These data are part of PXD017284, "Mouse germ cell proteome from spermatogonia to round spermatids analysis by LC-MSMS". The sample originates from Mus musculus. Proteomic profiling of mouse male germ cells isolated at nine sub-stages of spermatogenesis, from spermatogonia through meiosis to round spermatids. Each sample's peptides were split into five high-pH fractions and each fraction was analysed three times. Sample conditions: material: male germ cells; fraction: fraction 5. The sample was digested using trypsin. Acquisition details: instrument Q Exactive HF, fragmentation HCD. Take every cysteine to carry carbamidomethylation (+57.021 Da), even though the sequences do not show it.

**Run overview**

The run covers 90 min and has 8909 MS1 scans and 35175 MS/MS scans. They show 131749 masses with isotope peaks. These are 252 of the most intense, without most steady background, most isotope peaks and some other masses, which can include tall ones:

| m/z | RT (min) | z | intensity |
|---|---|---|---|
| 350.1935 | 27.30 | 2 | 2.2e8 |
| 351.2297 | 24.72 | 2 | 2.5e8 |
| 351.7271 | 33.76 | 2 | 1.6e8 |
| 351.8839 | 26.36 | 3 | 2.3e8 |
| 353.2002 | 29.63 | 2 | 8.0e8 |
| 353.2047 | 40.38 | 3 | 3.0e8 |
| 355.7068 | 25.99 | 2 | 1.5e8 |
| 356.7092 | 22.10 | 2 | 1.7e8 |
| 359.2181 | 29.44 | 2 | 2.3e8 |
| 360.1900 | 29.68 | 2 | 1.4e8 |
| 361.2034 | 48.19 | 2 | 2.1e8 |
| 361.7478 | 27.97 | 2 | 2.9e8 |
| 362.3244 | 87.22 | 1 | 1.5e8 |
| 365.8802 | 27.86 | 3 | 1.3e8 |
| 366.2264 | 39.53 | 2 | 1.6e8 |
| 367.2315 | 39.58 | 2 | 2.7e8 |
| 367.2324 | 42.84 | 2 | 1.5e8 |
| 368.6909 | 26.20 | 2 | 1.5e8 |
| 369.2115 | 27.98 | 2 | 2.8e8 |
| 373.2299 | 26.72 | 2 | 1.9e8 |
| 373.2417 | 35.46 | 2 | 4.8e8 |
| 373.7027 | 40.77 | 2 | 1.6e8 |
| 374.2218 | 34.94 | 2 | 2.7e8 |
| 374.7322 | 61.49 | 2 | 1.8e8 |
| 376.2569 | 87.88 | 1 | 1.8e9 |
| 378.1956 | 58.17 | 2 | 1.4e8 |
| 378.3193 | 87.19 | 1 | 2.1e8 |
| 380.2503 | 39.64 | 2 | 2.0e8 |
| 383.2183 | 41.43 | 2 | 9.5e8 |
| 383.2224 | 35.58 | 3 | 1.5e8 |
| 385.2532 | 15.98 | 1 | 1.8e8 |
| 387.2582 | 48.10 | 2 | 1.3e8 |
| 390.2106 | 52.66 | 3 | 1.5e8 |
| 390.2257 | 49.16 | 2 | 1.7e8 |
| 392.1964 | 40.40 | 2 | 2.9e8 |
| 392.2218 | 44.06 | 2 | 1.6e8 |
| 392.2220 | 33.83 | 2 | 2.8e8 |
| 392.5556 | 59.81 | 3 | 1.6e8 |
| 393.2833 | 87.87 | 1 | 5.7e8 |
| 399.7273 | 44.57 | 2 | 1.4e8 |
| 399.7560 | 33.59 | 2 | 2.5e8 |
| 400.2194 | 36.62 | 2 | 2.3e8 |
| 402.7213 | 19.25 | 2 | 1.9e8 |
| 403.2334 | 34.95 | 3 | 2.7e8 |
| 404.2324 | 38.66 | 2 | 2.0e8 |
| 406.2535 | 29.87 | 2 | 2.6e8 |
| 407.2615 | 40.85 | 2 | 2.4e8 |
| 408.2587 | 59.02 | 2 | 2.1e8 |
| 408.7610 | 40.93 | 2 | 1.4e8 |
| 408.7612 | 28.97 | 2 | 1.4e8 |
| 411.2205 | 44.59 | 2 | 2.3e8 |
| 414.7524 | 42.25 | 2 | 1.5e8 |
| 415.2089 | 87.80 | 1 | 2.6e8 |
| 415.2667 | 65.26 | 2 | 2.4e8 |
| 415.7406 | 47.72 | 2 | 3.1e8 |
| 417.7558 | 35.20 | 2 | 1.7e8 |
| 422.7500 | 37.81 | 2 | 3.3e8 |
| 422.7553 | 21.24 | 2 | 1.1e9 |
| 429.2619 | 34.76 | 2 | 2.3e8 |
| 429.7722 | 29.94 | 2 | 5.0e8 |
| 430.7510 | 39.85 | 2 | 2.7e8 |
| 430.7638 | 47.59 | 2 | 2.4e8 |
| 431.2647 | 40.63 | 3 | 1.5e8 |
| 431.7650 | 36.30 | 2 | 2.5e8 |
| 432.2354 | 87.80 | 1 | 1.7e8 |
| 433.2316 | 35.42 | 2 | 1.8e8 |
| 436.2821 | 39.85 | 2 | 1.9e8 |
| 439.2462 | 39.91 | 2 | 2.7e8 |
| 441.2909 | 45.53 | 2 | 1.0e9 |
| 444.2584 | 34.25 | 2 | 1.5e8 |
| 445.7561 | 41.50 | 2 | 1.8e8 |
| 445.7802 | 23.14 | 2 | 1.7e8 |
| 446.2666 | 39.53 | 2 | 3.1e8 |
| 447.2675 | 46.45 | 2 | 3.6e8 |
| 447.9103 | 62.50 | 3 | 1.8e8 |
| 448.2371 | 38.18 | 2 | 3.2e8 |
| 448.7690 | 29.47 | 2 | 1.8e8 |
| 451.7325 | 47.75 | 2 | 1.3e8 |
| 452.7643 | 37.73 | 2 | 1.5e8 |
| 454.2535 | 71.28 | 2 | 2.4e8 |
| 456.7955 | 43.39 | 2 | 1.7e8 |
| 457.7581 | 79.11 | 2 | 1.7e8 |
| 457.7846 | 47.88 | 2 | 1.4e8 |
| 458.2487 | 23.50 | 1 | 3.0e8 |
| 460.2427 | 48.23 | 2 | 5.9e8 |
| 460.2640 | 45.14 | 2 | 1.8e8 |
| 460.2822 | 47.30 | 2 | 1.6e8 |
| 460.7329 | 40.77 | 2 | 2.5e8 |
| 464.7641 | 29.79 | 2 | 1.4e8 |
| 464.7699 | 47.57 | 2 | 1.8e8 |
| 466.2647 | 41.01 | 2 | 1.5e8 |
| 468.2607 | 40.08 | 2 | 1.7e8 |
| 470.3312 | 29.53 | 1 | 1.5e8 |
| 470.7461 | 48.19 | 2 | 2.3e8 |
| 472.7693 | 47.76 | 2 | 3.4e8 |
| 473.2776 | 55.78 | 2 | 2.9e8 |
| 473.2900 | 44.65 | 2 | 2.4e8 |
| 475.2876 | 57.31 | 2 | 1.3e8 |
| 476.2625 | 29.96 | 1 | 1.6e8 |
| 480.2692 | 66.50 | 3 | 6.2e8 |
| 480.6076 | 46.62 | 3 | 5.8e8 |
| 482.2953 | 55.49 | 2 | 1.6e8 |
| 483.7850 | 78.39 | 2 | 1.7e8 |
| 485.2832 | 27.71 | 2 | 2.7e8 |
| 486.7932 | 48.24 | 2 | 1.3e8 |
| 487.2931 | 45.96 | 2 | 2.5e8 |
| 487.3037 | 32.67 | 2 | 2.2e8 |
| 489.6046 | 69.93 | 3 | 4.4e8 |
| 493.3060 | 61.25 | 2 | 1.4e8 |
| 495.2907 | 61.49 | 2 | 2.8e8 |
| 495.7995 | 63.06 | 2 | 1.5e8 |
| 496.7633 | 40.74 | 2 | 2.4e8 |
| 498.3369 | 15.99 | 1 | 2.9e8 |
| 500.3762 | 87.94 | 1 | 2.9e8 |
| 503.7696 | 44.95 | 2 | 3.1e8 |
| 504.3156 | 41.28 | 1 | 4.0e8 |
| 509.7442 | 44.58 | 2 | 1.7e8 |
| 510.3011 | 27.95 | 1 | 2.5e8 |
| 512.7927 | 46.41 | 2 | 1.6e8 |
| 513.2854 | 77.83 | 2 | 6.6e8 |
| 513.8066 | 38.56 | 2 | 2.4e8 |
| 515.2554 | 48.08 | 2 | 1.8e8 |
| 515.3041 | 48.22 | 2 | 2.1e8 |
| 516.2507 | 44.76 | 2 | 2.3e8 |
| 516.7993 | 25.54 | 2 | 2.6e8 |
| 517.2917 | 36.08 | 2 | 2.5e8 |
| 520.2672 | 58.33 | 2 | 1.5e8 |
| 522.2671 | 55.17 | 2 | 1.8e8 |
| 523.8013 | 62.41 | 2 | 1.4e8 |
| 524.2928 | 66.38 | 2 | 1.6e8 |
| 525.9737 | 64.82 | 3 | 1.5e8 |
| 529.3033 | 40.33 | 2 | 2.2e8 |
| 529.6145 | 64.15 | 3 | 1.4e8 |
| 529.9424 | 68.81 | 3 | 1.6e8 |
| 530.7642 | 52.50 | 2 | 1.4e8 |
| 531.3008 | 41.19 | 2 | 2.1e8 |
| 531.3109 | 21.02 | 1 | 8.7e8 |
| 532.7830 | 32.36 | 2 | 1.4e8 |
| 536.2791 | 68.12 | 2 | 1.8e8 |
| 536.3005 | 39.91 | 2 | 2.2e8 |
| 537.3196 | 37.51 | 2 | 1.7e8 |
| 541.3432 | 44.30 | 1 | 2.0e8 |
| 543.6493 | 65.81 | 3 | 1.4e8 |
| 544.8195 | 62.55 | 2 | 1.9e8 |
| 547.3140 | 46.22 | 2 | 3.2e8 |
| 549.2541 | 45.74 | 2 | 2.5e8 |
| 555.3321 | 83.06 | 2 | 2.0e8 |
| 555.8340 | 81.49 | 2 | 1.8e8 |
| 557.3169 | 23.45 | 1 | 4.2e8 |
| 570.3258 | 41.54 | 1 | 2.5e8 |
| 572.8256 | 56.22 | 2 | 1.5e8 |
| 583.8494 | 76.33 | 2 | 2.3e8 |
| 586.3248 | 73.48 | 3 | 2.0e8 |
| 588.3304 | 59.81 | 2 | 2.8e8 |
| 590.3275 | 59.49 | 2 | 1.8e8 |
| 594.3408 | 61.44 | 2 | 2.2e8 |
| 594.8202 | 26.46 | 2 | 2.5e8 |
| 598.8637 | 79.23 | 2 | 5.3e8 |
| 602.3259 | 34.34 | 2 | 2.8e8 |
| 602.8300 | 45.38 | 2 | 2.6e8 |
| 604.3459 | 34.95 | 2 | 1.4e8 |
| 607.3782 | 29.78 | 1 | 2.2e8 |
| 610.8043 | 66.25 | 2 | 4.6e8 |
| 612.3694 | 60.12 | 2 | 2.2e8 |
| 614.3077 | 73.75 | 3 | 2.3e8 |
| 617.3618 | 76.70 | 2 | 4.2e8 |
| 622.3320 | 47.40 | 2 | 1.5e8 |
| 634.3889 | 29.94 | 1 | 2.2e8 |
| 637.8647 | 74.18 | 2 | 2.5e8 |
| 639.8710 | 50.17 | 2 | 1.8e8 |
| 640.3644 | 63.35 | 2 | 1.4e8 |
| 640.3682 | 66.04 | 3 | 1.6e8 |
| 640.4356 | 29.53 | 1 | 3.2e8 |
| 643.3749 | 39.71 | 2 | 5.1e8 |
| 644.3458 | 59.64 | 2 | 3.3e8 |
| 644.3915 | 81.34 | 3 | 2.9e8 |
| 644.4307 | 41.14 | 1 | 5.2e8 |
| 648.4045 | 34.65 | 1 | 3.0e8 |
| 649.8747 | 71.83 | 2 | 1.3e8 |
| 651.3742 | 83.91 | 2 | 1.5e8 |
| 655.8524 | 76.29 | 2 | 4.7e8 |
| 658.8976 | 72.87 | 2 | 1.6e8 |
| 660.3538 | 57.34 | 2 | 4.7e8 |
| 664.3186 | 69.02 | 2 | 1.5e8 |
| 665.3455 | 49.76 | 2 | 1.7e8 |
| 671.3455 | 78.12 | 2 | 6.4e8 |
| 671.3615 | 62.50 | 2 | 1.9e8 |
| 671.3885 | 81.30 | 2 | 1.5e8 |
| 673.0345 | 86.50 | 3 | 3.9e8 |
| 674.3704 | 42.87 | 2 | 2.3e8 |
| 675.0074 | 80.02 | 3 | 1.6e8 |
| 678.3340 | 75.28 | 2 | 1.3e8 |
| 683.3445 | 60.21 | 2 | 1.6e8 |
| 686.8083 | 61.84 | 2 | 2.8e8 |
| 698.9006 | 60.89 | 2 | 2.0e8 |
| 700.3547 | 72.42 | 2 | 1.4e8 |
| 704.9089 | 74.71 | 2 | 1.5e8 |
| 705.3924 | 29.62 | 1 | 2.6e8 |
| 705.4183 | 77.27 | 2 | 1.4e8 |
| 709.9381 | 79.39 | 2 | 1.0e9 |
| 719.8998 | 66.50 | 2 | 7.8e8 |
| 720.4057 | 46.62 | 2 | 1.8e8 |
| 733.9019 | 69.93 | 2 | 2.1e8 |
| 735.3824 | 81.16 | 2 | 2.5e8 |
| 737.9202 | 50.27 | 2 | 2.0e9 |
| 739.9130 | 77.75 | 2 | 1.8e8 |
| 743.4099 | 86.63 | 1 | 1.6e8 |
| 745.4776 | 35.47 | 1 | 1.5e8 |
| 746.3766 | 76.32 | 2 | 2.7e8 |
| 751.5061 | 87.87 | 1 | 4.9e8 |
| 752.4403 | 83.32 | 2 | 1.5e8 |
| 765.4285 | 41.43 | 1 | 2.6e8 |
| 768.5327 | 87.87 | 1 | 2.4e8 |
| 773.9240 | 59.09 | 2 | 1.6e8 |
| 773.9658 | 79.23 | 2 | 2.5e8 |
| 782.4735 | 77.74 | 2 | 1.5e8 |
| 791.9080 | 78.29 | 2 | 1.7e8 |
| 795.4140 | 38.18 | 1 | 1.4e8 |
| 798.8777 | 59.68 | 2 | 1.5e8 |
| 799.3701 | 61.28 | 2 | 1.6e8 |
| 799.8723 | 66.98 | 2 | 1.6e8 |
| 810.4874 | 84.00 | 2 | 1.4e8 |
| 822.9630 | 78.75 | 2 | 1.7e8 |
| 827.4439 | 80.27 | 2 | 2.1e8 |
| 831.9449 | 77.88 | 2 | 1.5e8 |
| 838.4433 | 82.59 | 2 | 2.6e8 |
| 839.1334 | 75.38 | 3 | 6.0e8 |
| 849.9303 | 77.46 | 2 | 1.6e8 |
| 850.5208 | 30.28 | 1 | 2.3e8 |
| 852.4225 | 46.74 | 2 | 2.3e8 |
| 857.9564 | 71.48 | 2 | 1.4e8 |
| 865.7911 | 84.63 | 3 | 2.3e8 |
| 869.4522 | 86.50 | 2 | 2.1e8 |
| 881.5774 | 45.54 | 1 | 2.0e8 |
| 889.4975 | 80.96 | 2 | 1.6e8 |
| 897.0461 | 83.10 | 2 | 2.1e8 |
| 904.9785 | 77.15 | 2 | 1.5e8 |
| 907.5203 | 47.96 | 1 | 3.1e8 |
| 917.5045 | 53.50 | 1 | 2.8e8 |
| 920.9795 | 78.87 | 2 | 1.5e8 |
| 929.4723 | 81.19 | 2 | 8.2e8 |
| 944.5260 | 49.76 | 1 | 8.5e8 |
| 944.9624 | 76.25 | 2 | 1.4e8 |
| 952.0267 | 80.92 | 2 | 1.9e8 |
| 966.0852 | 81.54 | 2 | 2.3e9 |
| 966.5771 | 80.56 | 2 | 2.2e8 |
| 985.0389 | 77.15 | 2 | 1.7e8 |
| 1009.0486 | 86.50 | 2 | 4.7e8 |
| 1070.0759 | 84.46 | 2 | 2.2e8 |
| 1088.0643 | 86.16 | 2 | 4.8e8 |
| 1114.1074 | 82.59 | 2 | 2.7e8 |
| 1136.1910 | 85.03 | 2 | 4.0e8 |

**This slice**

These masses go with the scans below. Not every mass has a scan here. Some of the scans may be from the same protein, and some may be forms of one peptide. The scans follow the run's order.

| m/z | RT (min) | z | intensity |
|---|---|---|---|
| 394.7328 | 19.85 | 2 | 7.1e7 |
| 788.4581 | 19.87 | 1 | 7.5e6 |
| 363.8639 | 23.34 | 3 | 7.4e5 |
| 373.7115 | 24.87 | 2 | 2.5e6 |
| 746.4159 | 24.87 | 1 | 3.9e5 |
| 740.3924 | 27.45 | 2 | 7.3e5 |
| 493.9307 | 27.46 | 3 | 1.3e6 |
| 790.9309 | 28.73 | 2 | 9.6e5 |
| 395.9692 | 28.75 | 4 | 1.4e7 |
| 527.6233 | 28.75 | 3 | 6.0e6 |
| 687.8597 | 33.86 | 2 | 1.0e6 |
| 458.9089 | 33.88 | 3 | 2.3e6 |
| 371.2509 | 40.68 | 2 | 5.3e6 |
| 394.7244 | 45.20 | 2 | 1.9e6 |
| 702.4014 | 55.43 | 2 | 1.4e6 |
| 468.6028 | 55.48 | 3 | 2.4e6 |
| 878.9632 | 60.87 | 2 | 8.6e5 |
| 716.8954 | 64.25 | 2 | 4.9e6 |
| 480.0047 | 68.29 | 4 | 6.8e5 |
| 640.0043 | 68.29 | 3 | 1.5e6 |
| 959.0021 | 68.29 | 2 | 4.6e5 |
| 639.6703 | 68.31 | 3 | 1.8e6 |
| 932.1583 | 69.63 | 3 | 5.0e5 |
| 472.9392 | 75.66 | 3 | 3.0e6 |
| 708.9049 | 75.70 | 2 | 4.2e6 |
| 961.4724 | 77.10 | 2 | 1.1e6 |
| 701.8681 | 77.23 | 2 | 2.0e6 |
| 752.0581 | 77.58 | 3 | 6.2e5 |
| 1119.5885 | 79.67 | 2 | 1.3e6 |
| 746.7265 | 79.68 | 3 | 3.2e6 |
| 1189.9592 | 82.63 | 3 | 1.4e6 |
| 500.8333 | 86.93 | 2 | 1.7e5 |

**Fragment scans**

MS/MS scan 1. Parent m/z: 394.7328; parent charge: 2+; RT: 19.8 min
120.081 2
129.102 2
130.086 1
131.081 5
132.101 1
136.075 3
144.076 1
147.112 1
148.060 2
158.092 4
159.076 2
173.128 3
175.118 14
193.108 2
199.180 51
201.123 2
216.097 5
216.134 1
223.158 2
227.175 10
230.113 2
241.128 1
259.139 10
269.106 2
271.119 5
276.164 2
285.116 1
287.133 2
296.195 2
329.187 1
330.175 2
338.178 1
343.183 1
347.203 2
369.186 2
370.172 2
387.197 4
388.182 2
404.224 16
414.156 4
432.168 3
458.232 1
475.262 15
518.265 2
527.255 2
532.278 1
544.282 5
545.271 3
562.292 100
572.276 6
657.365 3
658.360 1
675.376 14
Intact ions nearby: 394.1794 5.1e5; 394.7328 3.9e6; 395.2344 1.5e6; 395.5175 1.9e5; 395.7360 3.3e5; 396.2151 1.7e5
Fragment ions:
175.118 → y1
276.164 → y2
347.203 → y3
404.224 → y4
475.262 → y5
562.292 → y6
675.376 → y7
227.175 → b2
158.092 → y1-NH3
259.139 → y2-NH3
330.175 → y3-NH3
387.197 → y4-NH3
458.232 → y5-NH3
544.282 → y6-H2O
545.271 → y6-NH3
657.365 → y7-H2O
296.195 → b3-H2O
199.180 → a2
131.081 → int(SA-CO)
159.076 → int(SA)
173.128 → int(LS-CO)
201.123 → int(LS)
216.097 → int(SAG)
230.113 → int(GAT)
287.133 → int(SAGA)
Candidate: LLSAGATR, probability 0.99

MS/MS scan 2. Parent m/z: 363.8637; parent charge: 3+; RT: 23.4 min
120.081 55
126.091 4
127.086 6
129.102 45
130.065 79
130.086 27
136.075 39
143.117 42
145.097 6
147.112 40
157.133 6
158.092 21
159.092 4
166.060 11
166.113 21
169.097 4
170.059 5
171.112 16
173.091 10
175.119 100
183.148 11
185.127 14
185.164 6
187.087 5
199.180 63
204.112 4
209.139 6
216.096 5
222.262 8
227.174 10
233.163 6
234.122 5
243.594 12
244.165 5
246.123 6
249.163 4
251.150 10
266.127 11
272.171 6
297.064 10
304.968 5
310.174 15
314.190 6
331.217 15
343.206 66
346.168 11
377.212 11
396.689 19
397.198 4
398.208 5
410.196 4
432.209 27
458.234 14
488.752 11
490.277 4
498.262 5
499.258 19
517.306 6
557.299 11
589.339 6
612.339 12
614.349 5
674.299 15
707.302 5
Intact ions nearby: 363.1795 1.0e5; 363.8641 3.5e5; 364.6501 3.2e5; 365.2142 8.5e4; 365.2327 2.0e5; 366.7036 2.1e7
Fragment ions:
175.119 → y1
331.217 → y2
166.113 → y2²⁺
346.168 → y6²⁺
396.689 → y7²⁺
432.209 → y8²⁺
488.752 → y9²⁺
227.174 → b2
458.234 → b9²⁺
158.092 → y1-NH3
314.190 → y2-NH3
674.299 → y6-NH3
199.180 → a2
216.096 → int(TGG)
Candidate: LLATGGMDRR, probability 0.99

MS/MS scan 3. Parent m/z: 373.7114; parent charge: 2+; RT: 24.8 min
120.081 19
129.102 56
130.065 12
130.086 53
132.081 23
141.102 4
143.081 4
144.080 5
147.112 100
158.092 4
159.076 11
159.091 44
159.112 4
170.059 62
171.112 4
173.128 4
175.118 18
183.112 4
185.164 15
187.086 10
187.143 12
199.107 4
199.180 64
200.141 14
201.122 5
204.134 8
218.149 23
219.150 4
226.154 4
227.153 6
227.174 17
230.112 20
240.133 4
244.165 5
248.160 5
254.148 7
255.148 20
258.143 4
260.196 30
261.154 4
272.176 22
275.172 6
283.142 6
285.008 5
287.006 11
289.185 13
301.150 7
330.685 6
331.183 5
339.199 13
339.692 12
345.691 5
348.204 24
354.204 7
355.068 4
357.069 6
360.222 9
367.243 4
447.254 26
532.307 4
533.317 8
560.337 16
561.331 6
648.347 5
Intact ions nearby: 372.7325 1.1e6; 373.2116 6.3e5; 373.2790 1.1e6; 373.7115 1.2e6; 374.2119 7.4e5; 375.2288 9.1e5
Fragment ions:
147.112 → y1
218.149 → y2
289.185 → y3
360.222 → y4
447.254 → y5
560.337 → y6
129.102 → y1-H2O
130.086 → y1-NH3
201.122 → y2-NH3
272.176 → a2
230.112 → int(SAA)
301.150 → int(SAAA)
159.091 → imm. W
219.150 → y2 isotope
Candidate: WISAAAK, probability 0.99

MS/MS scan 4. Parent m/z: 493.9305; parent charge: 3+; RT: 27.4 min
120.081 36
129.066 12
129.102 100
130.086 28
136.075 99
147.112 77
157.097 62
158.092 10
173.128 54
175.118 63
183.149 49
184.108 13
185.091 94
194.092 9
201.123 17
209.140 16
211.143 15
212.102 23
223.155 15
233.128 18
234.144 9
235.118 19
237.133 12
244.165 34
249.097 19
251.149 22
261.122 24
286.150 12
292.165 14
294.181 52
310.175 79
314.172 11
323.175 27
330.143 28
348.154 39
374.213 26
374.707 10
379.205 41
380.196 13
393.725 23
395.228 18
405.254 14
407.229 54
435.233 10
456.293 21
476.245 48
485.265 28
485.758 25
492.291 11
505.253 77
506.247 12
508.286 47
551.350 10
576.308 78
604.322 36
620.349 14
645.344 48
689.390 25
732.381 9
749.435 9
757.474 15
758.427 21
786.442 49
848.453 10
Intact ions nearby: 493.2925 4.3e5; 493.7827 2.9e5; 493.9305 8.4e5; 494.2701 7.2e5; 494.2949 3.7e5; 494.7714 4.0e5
Fragment ions:
175.118 → y1
374.213 → y3
505.253 → y4
604.322 → y5
732.381 → y6
379.205 → b3
492.291 → b4
620.349 → b5
374.707 → b6²⁺
158.092 → y1-NH3
286.150 → y2-NH3
Candidate: LQHIQQQVMAQR, probability 0.99

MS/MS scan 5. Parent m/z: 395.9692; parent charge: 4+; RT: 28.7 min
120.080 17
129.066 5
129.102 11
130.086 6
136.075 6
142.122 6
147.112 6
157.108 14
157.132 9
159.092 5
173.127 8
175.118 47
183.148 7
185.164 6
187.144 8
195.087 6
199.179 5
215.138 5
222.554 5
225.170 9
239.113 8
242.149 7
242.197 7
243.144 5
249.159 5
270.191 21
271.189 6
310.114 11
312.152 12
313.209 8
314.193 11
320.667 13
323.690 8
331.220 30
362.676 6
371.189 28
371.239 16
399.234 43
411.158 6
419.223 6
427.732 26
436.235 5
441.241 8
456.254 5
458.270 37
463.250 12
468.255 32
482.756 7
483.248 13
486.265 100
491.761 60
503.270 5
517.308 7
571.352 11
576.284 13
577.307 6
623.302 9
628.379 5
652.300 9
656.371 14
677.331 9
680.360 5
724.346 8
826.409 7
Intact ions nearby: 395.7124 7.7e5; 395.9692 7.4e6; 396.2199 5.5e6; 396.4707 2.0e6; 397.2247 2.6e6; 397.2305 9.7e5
Fragment ions:
175.118 → y1
331.220 → y2
503.270 → y4
320.667 → y5²⁺
371.189 → y6²⁺
427.732 → y7²⁺
463.250 → y8²⁺
491.761 → y9²⁺
270.191 → b2
399.234 → b3
486.265 → b4
656.371 → b6
157.108 → y1-H2O
313.209 → y2-H2O
314.193 → y2-NH3
623.302 → y5-NH3
312.152 → y5-NH3²⁺
724.346 → y6-NH3
362.676 → y6-NH3²⁺
419.223 → y7-NH3²⁺
482.756 → y9-H2O²⁺
483.248 → y9-NH3²⁺
468.255 → b4-H2O
242.197 → a2
371.239 → a3
458.270 → a4
628.379 → a6
129.066 → int(GA)
187.144 → int(LT-CO)
195.087 → int(HG)
215.138 → int(LT)
239.113 → int(TH)
242.149 → int(LGA)
310.114 → int(HGD)
411.158 → int(THGD)
Candidate: RLESLGALTHGDRR, probability 0.99

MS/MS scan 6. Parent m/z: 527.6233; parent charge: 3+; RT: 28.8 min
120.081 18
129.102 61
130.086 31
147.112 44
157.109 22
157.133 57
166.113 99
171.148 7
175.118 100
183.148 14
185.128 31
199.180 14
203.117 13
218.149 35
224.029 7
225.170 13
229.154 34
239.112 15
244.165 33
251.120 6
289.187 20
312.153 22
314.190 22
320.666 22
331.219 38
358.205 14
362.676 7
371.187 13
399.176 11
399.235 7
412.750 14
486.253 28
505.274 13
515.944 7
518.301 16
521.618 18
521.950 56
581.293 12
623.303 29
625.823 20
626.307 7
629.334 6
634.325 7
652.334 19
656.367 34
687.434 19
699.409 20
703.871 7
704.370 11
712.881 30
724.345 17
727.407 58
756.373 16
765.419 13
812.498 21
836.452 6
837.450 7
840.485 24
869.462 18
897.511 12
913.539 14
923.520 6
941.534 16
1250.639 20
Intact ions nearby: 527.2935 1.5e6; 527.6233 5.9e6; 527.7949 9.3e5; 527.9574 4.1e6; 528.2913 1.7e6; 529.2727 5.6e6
Same neutral mass as scan 5, at another charge and at about the same time. Recurring here: that scan's b3, b6, y1, y2, y5²⁺ and y6²⁺.
Fragment ions:
175.118 → y1
331.219 → y2
166.113 → y2²⁺
320.666 → y5²⁺
371.187 → y6²⁺
712.881 → y13²⁺
399.235 → b3
656.367 → b6
727.407 → b7
840.485 → b8
941.534 → b9
1250.639 → b12
625.823 → b12²⁺
703.871 → b13²⁺
157.109 → y1-H2O
314.190 → y2-NH3
623.303 → y5-NH3
312.153 → y5-NH3²⁺
724.345 → y6-NH3
362.676 → y6-NH3²⁺
836.452 → y7-H2O
704.370 → y13-NH3²⁺
923.520 → b9-H2O
699.409 → a7
812.498 → a8
913.539 → a9
521.618 → parent-H2O³⁺
521.950 → parent-NH3³⁺
157.133 → int(AL-CO)
185.128 → int(AL)
239.112 → int(TH)
Candidate: RLESLGALTHGDRR, probability 0.99

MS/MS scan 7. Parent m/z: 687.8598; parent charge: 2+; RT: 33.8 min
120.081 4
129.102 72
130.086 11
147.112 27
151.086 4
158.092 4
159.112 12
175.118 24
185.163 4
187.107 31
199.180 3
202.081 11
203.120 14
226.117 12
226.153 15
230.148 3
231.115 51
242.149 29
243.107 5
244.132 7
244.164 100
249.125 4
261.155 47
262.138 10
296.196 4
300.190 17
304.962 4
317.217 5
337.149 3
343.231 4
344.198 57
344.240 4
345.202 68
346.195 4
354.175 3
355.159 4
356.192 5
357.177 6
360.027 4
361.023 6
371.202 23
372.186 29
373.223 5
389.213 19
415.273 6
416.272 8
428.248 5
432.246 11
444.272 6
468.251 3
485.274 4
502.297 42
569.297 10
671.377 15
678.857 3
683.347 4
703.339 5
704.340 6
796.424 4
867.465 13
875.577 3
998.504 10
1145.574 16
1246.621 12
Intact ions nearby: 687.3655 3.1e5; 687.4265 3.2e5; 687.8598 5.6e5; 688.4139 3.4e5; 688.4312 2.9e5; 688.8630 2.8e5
Fragment ions:
147.112 → y1
262.138 → y2
432.246 → y4
569.297 → y5
683.347 → y6
796.424 → y7
867.465 → y8
998.504 → y9
1145.574 → y10
1246.621 → y11
230.148 → b2
129.102 → y1-H2O
130.086 → y1-NH3
678.857 → parent-H2O²⁺
120.081 → imm. F
Candidate: KTFMALNHGLDK, probability 0.99

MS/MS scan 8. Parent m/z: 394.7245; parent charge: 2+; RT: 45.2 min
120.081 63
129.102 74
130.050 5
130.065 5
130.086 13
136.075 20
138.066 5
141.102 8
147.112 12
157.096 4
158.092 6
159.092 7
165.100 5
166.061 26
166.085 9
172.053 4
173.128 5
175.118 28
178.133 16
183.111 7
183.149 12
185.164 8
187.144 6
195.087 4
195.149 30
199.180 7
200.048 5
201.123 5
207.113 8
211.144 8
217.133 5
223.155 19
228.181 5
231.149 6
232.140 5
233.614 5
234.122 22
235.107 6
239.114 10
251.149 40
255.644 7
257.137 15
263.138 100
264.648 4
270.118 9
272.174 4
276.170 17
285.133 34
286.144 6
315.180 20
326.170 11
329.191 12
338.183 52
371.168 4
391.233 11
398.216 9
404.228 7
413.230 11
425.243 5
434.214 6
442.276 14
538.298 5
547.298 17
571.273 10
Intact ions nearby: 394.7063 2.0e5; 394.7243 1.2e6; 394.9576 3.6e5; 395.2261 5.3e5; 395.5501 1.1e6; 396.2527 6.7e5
Fragment ions: no assignments
Candidate: unassigned

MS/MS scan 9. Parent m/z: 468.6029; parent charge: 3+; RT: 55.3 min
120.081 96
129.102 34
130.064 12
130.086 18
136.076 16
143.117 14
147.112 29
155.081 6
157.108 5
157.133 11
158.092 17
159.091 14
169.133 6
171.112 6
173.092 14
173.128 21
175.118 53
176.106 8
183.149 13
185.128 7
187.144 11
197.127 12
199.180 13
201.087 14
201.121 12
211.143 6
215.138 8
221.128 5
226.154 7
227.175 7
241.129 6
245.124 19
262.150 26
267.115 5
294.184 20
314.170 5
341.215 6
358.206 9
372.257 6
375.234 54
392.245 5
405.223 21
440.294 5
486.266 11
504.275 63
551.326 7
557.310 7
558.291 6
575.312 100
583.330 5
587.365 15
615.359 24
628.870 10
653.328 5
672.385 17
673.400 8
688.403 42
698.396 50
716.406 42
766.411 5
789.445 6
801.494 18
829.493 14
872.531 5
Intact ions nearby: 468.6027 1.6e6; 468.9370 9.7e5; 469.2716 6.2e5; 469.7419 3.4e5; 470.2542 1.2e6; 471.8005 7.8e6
Fragment ions:
175.118 → y1
262.150 → y2
375.234 → y3
504.275 → y4
575.312 → y5
688.403 → y6
789.445 → y7
628.870 → y11²⁺
405.223 → b3
615.359 → b5
716.406 → b6
829.493 → b7
157.108 → y1-H2O
158.092 → y1-NH3
245.124 → y2-NH3
358.206 → y3-NH3
486.266 → y4-H2O
558.291 → y5-NH3
698.396 → b6-H2O
221.128 → a2
587.365 → a5
801.494 → a7
157.133 → int(LA-CO)
173.092 → int(AE-CO)
173.128 → int(LS-CO)
183.149 → int(PL-CO)
185.128 → int(LA)
187.144 → int(LT-CO)
197.127 → int(LT-H2O)
201.087 → int(AE)
201.121 → int(LS)
211.143 → int(PL)
215.138 → int(LT)
314.170 → int(LAE)
120.081 → imm. F
Candidate: FTRPLTLAELSR, probability 0.99

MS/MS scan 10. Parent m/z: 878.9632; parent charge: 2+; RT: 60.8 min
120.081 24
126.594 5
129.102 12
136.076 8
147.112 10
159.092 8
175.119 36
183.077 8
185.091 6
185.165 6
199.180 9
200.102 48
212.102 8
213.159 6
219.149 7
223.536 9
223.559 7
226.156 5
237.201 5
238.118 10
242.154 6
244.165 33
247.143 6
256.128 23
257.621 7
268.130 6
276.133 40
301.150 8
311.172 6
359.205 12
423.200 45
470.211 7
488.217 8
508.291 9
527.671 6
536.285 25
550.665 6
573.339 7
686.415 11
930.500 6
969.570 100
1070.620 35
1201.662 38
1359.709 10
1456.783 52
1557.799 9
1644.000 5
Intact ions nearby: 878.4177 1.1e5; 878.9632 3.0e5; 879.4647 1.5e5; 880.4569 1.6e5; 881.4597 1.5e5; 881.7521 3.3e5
Fragment ions:
175.119 → y1
359.205 → y3
573.339 → y5
686.415 → y6
969.570 → y9
1070.620 → y10
1201.662 → y11
1359.709 → y13
1456.783 → y14
200.102 → b2
301.150 → b3
183.077 → b2-NH3
185.091 → int(PS)
185.165 → int(VI-CO)
213.159 → int(VI)
238.118 → int(PSA-H2O)
256.128 → int(PSA)
488.217 → int(PSAMT)
Candidate: AQTPSAMTPSVITLPSR, probability 0.99

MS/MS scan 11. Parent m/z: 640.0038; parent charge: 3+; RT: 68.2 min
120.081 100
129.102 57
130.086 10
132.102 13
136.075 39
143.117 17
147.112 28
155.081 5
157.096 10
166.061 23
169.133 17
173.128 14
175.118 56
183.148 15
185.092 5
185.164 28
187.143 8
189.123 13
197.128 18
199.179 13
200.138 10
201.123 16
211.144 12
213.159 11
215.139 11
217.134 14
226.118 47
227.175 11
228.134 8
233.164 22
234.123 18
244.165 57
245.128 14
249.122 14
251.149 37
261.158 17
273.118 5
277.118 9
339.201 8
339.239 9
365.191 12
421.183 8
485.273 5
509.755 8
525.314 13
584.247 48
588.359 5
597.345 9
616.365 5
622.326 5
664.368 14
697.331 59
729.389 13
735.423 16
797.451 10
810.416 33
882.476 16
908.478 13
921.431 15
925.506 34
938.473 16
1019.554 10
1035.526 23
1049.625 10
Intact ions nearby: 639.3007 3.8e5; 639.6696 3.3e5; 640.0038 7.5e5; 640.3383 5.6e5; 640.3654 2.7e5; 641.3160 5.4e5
Fragment ions:
175.118 → y1
421.183 → y3
584.247 → y4
697.331 → y5
810.416 → y6
938.473 → y7
1035.526 → y8
251.149 → b2
365.191 → b3
882.476 → b7
273.118 → y2-NH3
509.755 → y8-NH3²⁺
588.359 → b5-H2O
339.201 → int(PQI)
485.273 → int(NKLE)
120.081 → imm. F
136.075 → imm. Y
Candidate: IHNKLEFPQIIYMDR at M+1, probability 0.99

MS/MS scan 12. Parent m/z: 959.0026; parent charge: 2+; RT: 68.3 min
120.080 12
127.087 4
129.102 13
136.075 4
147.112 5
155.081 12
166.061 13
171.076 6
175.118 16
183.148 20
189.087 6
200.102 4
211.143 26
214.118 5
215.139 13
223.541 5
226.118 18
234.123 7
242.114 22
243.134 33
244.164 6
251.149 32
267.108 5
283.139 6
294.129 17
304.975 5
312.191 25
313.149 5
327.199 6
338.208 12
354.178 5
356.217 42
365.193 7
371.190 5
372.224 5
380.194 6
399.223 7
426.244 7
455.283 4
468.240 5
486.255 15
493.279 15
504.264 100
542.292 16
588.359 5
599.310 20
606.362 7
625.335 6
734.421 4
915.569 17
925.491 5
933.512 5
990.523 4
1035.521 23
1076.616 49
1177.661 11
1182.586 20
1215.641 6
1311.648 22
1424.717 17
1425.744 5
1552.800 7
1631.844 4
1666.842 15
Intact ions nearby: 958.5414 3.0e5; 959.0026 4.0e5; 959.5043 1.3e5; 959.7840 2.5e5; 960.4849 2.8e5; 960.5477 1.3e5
Fragment ions:
175.118 → y1
1035.521 → y8
1182.586 → y9
1311.648 → y10
1424.717 → y11
1552.800 → y12
1666.842 → y13
251.149 → b2
365.193 → b3
493.279 → b4
606.362 → b5
588.359 → b5-H2O
120.080 → imm. F
136.075 → imm. Y
Candidate: IHNKLEFPQIIYMDR, probability 0.99
Another precursor seems to contribute: HELLLGAAGAGPGAGPQQATPGALLQAGPPR (3+), giving b2 267.108, y4 426.244, y6 625.335, b10 933.512, b11 990.523, y11 1076.616, y12 1177.661, b14 1215.641

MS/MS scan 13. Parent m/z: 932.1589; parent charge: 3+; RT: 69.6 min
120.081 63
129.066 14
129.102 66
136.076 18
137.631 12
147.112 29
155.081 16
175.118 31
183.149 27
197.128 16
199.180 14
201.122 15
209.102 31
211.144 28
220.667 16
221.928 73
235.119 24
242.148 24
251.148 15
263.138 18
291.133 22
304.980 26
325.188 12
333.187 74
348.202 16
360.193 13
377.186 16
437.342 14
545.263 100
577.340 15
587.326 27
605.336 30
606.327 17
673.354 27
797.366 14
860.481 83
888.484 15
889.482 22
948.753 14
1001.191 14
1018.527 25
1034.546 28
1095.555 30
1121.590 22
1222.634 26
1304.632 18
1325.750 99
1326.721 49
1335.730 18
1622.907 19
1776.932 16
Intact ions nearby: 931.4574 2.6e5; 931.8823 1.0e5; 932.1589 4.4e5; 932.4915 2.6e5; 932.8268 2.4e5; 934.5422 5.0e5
Fragment ions:
175.118 → y1
333.187 → y3
545.263 → y5
673.354 → y6
1034.546 → y9
1121.590 → y10
1222.634 → y11
1335.730 → y12
1776.932 → y17
1095.555 → y22²⁺
211.144 → b2
348.202 → b3
605.336 → b6
1018.527 → b11
587.326 → b6-H2O
183.149 → a2
577.340 → a6
197.128 → int(VP)
201.122 → int(LS)
209.102 → int(HA)
235.119 → int(PH)
120.081 → imm. F
Candidate: LPHASVPSAASPLSSGLTSFTLKPDGTR, probability 0.90

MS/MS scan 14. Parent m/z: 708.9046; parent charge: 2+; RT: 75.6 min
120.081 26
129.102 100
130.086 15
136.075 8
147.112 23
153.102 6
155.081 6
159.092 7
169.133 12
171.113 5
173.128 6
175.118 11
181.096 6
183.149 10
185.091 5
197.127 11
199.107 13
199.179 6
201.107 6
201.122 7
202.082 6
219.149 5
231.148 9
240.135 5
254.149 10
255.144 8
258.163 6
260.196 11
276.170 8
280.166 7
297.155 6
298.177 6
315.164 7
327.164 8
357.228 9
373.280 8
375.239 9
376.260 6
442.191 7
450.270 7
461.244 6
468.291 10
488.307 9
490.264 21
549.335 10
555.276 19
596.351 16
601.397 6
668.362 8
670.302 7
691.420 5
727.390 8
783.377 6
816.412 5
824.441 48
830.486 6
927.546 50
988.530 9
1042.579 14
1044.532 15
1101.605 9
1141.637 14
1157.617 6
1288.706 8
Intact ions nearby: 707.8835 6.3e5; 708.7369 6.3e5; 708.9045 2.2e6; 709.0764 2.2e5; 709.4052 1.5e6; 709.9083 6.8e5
Fragment ions:
147.112 → y1
260.196 → y2
373.280 → y3
488.307 → y4
601.397 → y5
830.486 → y8
927.546 → y9
1042.579 → y10
1141.637 → y11
1288.706 → y12
276.170 → b2
375.239 → b3
490.264 → b4
816.412 → b8
1044.532 → b10
1157.617 → b11
129.102 → y1-H2O
130.086 → y1-NH3
258.163 → b2-H2O
357.228 → b3-H2O
327.164 → int(PSAA)
555.276 → int(PSAALD)
120.081 → imm. F
Candidate: KFVDPSAALDLLK, probability 0.99

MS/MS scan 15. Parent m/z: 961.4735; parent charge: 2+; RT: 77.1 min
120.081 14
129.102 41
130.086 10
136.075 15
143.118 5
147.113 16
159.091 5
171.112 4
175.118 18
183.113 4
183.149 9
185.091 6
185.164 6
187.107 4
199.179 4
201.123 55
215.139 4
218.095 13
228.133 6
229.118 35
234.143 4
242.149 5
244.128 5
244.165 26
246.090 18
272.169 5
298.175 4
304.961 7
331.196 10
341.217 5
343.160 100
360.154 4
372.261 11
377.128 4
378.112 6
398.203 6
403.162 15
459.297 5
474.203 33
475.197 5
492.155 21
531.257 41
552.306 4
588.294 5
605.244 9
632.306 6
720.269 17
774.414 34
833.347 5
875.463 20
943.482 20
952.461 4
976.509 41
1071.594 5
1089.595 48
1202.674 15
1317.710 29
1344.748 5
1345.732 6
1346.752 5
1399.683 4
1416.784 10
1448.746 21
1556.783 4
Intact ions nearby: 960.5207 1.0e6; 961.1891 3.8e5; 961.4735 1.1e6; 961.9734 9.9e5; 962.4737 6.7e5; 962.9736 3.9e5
Fragment ions:
147.113 → y1
244.165 → y2
372.261 → y3
459.297 → y4
774.414 → y7
875.463 → y8
976.509 → y9
1089.595 → y10
1202.674 → y11
1317.710 → y12
1448.746 → y13
229.118 → b2
343.160 → b3
474.203 → b4
605.244 → b5
720.269 → b6
833.347 → b7
129.102 → y1-H2O
130.086 → y1-NH3
1071.594 → y10-H2O
201.123 → a2
952.461 → parent-H2O²⁺
185.091 → int(PS)
215.139 → int(LT)
218.095 → int(NM-CO)
228.133 → int(IN)
246.090 → int(NM)
377.128 → int(NMM)
378.112 → int(MMD)
403.162 → int(PSMS)
492.155 → int(NMMD)
531.257 → int(PSMSK)
Candidate: DINMMDILTTPSMSKPK, probability 0.99

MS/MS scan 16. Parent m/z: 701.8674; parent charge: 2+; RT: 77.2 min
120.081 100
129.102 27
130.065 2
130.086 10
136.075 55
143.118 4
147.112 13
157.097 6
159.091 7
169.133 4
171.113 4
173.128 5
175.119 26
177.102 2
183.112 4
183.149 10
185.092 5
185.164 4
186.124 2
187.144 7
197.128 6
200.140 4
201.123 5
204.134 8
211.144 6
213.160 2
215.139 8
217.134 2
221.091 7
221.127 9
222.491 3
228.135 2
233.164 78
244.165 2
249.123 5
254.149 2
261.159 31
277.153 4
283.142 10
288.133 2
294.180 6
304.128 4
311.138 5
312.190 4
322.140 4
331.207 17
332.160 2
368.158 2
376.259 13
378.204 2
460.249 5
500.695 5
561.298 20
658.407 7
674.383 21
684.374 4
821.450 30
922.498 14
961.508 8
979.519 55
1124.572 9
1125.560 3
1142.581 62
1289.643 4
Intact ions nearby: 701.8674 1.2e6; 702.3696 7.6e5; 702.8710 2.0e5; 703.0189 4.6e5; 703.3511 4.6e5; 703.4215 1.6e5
Fragment ions:
175.119 → y1
331.207 → y3
460.249 → y4
561.298 → y5
674.383 → y6
821.450 → y7
922.498 → y8
979.519 → y9
1142.581 → y10
1289.643 → y11
261.159 → b2
961.508 → y9-H2O
1124.572 → y10-H2O
1125.560 → y10-NH3
233.164 → a2
129.102 → int(GV-CO)
157.097 → int(GV)
187.144 → int(LT-CO)
197.128 → int(LT-H2O)
215.139 → int(LT)
221.091 → int(YG)
221.127 → int(TF-CO)
249.123 → int(TF)
283.142 → int(FY-CO)
304.128 → int(YGT-H2O)
311.138 → int(FY)
322.140 → int(YGT)
368.158 → int(FYG)
120.081 → imm. F
136.075 → imm. Y
Candidate: LFYGTFLTEGVR, probability 0.99

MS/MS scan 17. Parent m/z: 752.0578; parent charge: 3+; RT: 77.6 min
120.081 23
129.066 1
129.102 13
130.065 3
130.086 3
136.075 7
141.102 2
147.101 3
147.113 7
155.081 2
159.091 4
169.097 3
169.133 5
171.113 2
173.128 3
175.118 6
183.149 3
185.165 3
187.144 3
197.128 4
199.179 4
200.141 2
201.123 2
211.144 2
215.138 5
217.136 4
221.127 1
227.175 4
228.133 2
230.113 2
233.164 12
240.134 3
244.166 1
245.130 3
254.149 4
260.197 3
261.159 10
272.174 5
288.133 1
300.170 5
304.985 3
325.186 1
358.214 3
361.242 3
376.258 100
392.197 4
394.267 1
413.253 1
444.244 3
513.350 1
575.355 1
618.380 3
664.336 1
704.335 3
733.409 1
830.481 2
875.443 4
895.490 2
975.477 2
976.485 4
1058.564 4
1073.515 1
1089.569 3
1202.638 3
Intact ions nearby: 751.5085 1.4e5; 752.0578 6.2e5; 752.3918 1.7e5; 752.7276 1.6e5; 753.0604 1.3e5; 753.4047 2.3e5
Fragment ions:
147.113 → y1
260.197 → y2
361.242 → y3
733.409 → y7
875.443 → y15²⁺
261.159 → b2
392.197 → b3
618.380 → b5
129.102 → y1-H2O
130.086 → y1-NH3
272.174 → y5-H2O²⁺
233.164 → a2
358.214 → int(MLL)
120.081 → imm. F
Candidate: LFMLLLEKEEQM(ox)DGTVTLK, probability 0.85 or another sequence or form, probability 0.15

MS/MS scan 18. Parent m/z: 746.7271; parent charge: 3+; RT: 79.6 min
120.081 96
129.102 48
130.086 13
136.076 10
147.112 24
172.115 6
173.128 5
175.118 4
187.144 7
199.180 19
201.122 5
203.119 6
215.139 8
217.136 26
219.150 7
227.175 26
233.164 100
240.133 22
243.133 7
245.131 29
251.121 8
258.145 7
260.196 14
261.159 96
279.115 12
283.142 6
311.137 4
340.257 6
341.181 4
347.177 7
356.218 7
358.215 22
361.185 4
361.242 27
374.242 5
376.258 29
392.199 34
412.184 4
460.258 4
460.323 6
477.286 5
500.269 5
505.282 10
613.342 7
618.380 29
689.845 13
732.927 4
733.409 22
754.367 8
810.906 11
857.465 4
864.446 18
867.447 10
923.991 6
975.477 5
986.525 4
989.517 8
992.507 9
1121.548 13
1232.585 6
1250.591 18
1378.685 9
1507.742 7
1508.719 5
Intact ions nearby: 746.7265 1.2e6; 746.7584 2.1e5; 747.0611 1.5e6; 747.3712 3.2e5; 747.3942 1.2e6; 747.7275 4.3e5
Compared with scan 17, the neutral mass is about 15.99 Da lighter. Shared peaks include scan 17's b2, b3, y1, y2, y3 and y7. Moved by the same mass, divided by the ion's charge: scan 17's y15²⁺ to 867.447.
Fragment ions:
147.112 → y1
260.196 → y2
361.242 → y3
733.409 → y7
864.446 → y8
992.507 → y9
1121.548 → y10
1250.591 → y11
1378.685 → y12
689.845 → y12²⁺
754.367 → y13²⁺
867.447 → y15²⁺
923.991 → y16²⁺
989.517 → y17²⁺
261.159 → b2
392.199 → b3
505.282 → b4
810.906 → b13²⁺
129.102 → y1-H2O
130.086 → y1-NH3
975.477 → y9-NH3
1232.585 → y11-H2O
233.164 → a2
477.286 → a4
173.128 → int(TV-CO)
187.144 → int(TL-CO)
199.180 → int(LL-CO)
201.122 → int(TV)
215.139 → int(TL)
217.136 → int(ML-CO)
227.175 → int(LL)
240.133 → int(EK-H2O)
243.133 → int(LE)
245.131 → int(ML)
251.121 → int(FM-CO)
258.145 → int(EK)
279.115 → int(FM)
340.257 → int(LLL)
356.218 → int(LLE)
358.215 → int(MLL)
500.269 → int(LEKE)
120.081 → imm. F
Candidate: LFMLLLEKEEQMDGTVTLK, probability 0.99

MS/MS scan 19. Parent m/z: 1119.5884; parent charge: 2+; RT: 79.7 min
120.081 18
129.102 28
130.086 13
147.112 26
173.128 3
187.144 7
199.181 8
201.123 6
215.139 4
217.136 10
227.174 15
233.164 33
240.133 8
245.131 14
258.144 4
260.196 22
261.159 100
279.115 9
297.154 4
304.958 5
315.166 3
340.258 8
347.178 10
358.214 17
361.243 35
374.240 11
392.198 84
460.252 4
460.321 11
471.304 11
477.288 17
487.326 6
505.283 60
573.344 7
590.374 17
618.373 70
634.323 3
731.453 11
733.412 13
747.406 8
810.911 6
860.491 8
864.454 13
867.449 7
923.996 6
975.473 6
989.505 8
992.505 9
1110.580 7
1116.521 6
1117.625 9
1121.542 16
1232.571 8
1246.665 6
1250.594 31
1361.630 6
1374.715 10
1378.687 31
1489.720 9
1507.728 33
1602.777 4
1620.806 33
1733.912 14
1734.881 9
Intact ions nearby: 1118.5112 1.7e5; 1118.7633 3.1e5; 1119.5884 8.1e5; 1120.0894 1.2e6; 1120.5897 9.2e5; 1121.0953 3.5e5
The same neutral mass as scan 18, in a different charge state and at about the same time. Shared peaks include scan 18's y8, y9, y10, y11, y12, y15²⁺, y16²⁺ and y17²⁺.
Fragment ions:
147.112 → y1
260.196 → y2
361.243 → y3
460.321 → y4
733.412 → y7
864.454 → y8
992.505 → y9
1121.542 → y10
1250.594 → y11
1378.687 → y12
1507.728 → y13
1733.912 → y15
867.449 → y15²⁺
923.996 → y16²⁺
989.505 → y17²⁺
261.159 → b2
392.198 → b3
505.283 → b4
618.373 → b5
731.453 → b6
860.491 → b7
1117.625 → b9
1246.665 → b10
1374.715 → b11
1620.806 → b13
810.911 → b13²⁺
129.102 → y1-H2O
130.086 → y1-NH3
975.473 → y9-NH3
1232.571 → y11-H2O
1489.720 → y13-H2O
1602.777 → b13-H2O
233.164 → a2
477.288 → a4
590.374 → a5
1110.580 → parent-H2O²⁺
173.128 → int(TV-CO)
187.144 → int(TL-CO)
199.181 → int(LL-CO)
201.123 → int(TV)
215.139 → int(TL)
217.136 → int(ML-CO)
227.174 → int(LL)
240.133 → int(EK-H2O)
245.131 → int(ML)
258.144 → int(EK)
279.115 → int(FM)
340.258 → int(LLL)
358.214 → int(MLL)
120.081 → imm. F
Candidate: LFMLLLEKEEQMDGTVTLK, probability 0.99

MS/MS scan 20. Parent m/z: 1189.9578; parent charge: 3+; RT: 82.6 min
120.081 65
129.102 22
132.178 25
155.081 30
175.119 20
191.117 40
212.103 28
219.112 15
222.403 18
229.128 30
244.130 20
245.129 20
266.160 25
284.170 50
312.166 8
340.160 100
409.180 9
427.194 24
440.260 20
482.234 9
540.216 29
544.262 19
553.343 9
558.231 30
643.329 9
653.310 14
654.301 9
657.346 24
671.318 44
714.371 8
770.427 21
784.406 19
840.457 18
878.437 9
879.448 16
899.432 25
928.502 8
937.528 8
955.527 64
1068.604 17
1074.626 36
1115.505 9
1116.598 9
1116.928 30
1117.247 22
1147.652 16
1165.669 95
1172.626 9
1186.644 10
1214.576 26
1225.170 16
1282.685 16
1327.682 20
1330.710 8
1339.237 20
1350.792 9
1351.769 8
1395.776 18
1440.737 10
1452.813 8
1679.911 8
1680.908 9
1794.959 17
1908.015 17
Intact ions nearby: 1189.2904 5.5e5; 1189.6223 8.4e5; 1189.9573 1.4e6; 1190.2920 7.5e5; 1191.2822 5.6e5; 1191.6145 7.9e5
Fragment ions:
284.170 → y2
440.260 → y4
553.343 → y5
955.527 → y9
1068.604 → y10
1165.669 → y11
1350.792 → y13
1679.911 → y16
840.457 → y16²⁺
1794.959 → y17
1908.015 → y18
1225.170 → y23²⁺
1282.685 → y24²⁺
1339.237 → y25²⁺
1395.776 → y26²⁺
219.112 → b2
129.102 → y1-H2O
266.160 → y2-H2O
937.528 → y9-H2O
1147.652 → y11-H2O
1330.710 → y25-NH3²⁺
191.117 → a2
212.103 → int(PGG)
340.160 → int(PGGQ)
427.194 → int(PGGQS)
558.231 → int(PGGQSM)
120.081 → imm. F
1680.908 → y16 isotope
Candidate: AFPGGQSMILDSEVLLIDNNTGKPLPFGTLGVHK at M+2, probability 0.90

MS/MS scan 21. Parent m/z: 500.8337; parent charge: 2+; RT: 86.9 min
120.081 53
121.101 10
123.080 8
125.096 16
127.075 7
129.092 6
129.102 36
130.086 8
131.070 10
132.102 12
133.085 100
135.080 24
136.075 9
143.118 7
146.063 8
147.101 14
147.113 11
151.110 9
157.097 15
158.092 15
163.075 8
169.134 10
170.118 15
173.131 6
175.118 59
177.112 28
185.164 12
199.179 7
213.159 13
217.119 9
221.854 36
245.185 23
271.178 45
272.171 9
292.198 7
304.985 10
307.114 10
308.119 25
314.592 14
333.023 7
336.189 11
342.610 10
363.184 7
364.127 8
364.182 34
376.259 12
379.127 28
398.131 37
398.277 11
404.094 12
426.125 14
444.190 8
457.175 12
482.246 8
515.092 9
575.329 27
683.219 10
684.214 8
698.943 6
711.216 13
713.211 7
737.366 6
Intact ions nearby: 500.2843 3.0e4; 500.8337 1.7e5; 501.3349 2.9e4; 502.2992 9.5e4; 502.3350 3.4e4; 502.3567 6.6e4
Fragment ions: no assignments
Candidate: unknown

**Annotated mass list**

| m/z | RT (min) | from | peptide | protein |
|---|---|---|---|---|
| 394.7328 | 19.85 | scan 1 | LLSAGATR | Prps1 |
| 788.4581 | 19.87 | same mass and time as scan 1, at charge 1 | LLSAGATR | Prps1 |
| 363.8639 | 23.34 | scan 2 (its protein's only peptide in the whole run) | LLATGGMDRR | Atg16l1 (rests on one peptide) |
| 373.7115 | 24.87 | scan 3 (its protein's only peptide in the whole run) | WISAAAK | Smg8 (rests on one peptide) |
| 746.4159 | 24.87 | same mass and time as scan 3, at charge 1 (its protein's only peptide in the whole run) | WISAAAK | Smg8 (rests on one peptide) |
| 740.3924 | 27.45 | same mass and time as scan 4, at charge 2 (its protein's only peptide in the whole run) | LQHIQQQVMAQR | Trim24 (rests on one peptide) |
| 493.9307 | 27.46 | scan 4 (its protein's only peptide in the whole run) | LQHIQQQVMAQR | Trim24 (rests on one peptide) |
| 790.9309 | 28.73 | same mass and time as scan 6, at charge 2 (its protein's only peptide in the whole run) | RLESLGALTHGDRR | Sbno2 (rests on one peptide) |
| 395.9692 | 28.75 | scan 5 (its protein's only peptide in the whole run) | RLESLGALTHGDRR | Sbno2 (rests on one peptide) |
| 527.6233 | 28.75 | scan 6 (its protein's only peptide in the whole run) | RLESLGALTHGDRR | Sbno2 (rests on one peptide) |
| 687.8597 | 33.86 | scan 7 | KTFMALNHGLDK | Stim1 |
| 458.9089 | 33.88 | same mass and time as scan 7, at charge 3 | KTFMALNHGLDK | Stim1 |
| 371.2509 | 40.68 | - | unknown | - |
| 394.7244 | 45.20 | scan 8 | unknown | - |
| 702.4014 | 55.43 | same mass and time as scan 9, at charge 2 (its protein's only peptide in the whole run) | FTRPLTLAELSR | Kti12 (rests on one peptide) |
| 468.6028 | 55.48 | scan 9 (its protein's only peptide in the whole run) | FTRPLTLAELSR | Kti12 (rests on one peptide) |
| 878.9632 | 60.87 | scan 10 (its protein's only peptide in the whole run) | AQTPSAMTPSVITLPSR | Ubox5 (rests on one peptide) |
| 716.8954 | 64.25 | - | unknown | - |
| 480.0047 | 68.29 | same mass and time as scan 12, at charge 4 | IHNKLEFPQIIYMDR | Usp28 |
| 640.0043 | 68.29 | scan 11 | IHNKLEFPQIIYMDR at M+1 | Usp28 |
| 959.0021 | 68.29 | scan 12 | IHNKLEFPQIIYMDR | Usp28 |
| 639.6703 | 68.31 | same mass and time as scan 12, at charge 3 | IHNKLEFPQIIYMDR | Usp28 |
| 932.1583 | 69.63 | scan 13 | LPHASVPSAASPLSSGLTSFTLKPDGTR | Sall4 |
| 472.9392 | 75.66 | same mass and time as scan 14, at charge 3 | KFVDPSAALDLLK | Usp28 |
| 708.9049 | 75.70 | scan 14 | KFVDPSAALDLLK | Usp28 |
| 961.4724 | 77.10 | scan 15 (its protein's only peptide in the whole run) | DINMMDILTTPSMSKPK | Mastl (rests on one peptide) |
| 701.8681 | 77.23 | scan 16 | LFYGTFLTEGVR | Usp28 |
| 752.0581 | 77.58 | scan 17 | LFMLLLEKEEQM(ox)DGTVTLK | Ddb1 |
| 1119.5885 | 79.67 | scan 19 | LFMLLLEKEEQMDGTVTLK | Ddb1 |
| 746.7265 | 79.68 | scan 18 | LFMLLLEKEEQMDGTVTLK | Ddb1 |
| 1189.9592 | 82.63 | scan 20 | AFPGGQSMILDSEVLLIDNNTGKPLPFGTLGVHK at M+2 | Lig3 |
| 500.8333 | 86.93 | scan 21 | unknown | - |

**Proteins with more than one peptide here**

- Scans 11, 12, 14 and 16: 3 peptides of Ubiquitin carboxyl-terminal hydrolase 28 (Usp28, Q5I043). These scans cover residues 231-243, 292-303 and 383-397 of its 1051 residues.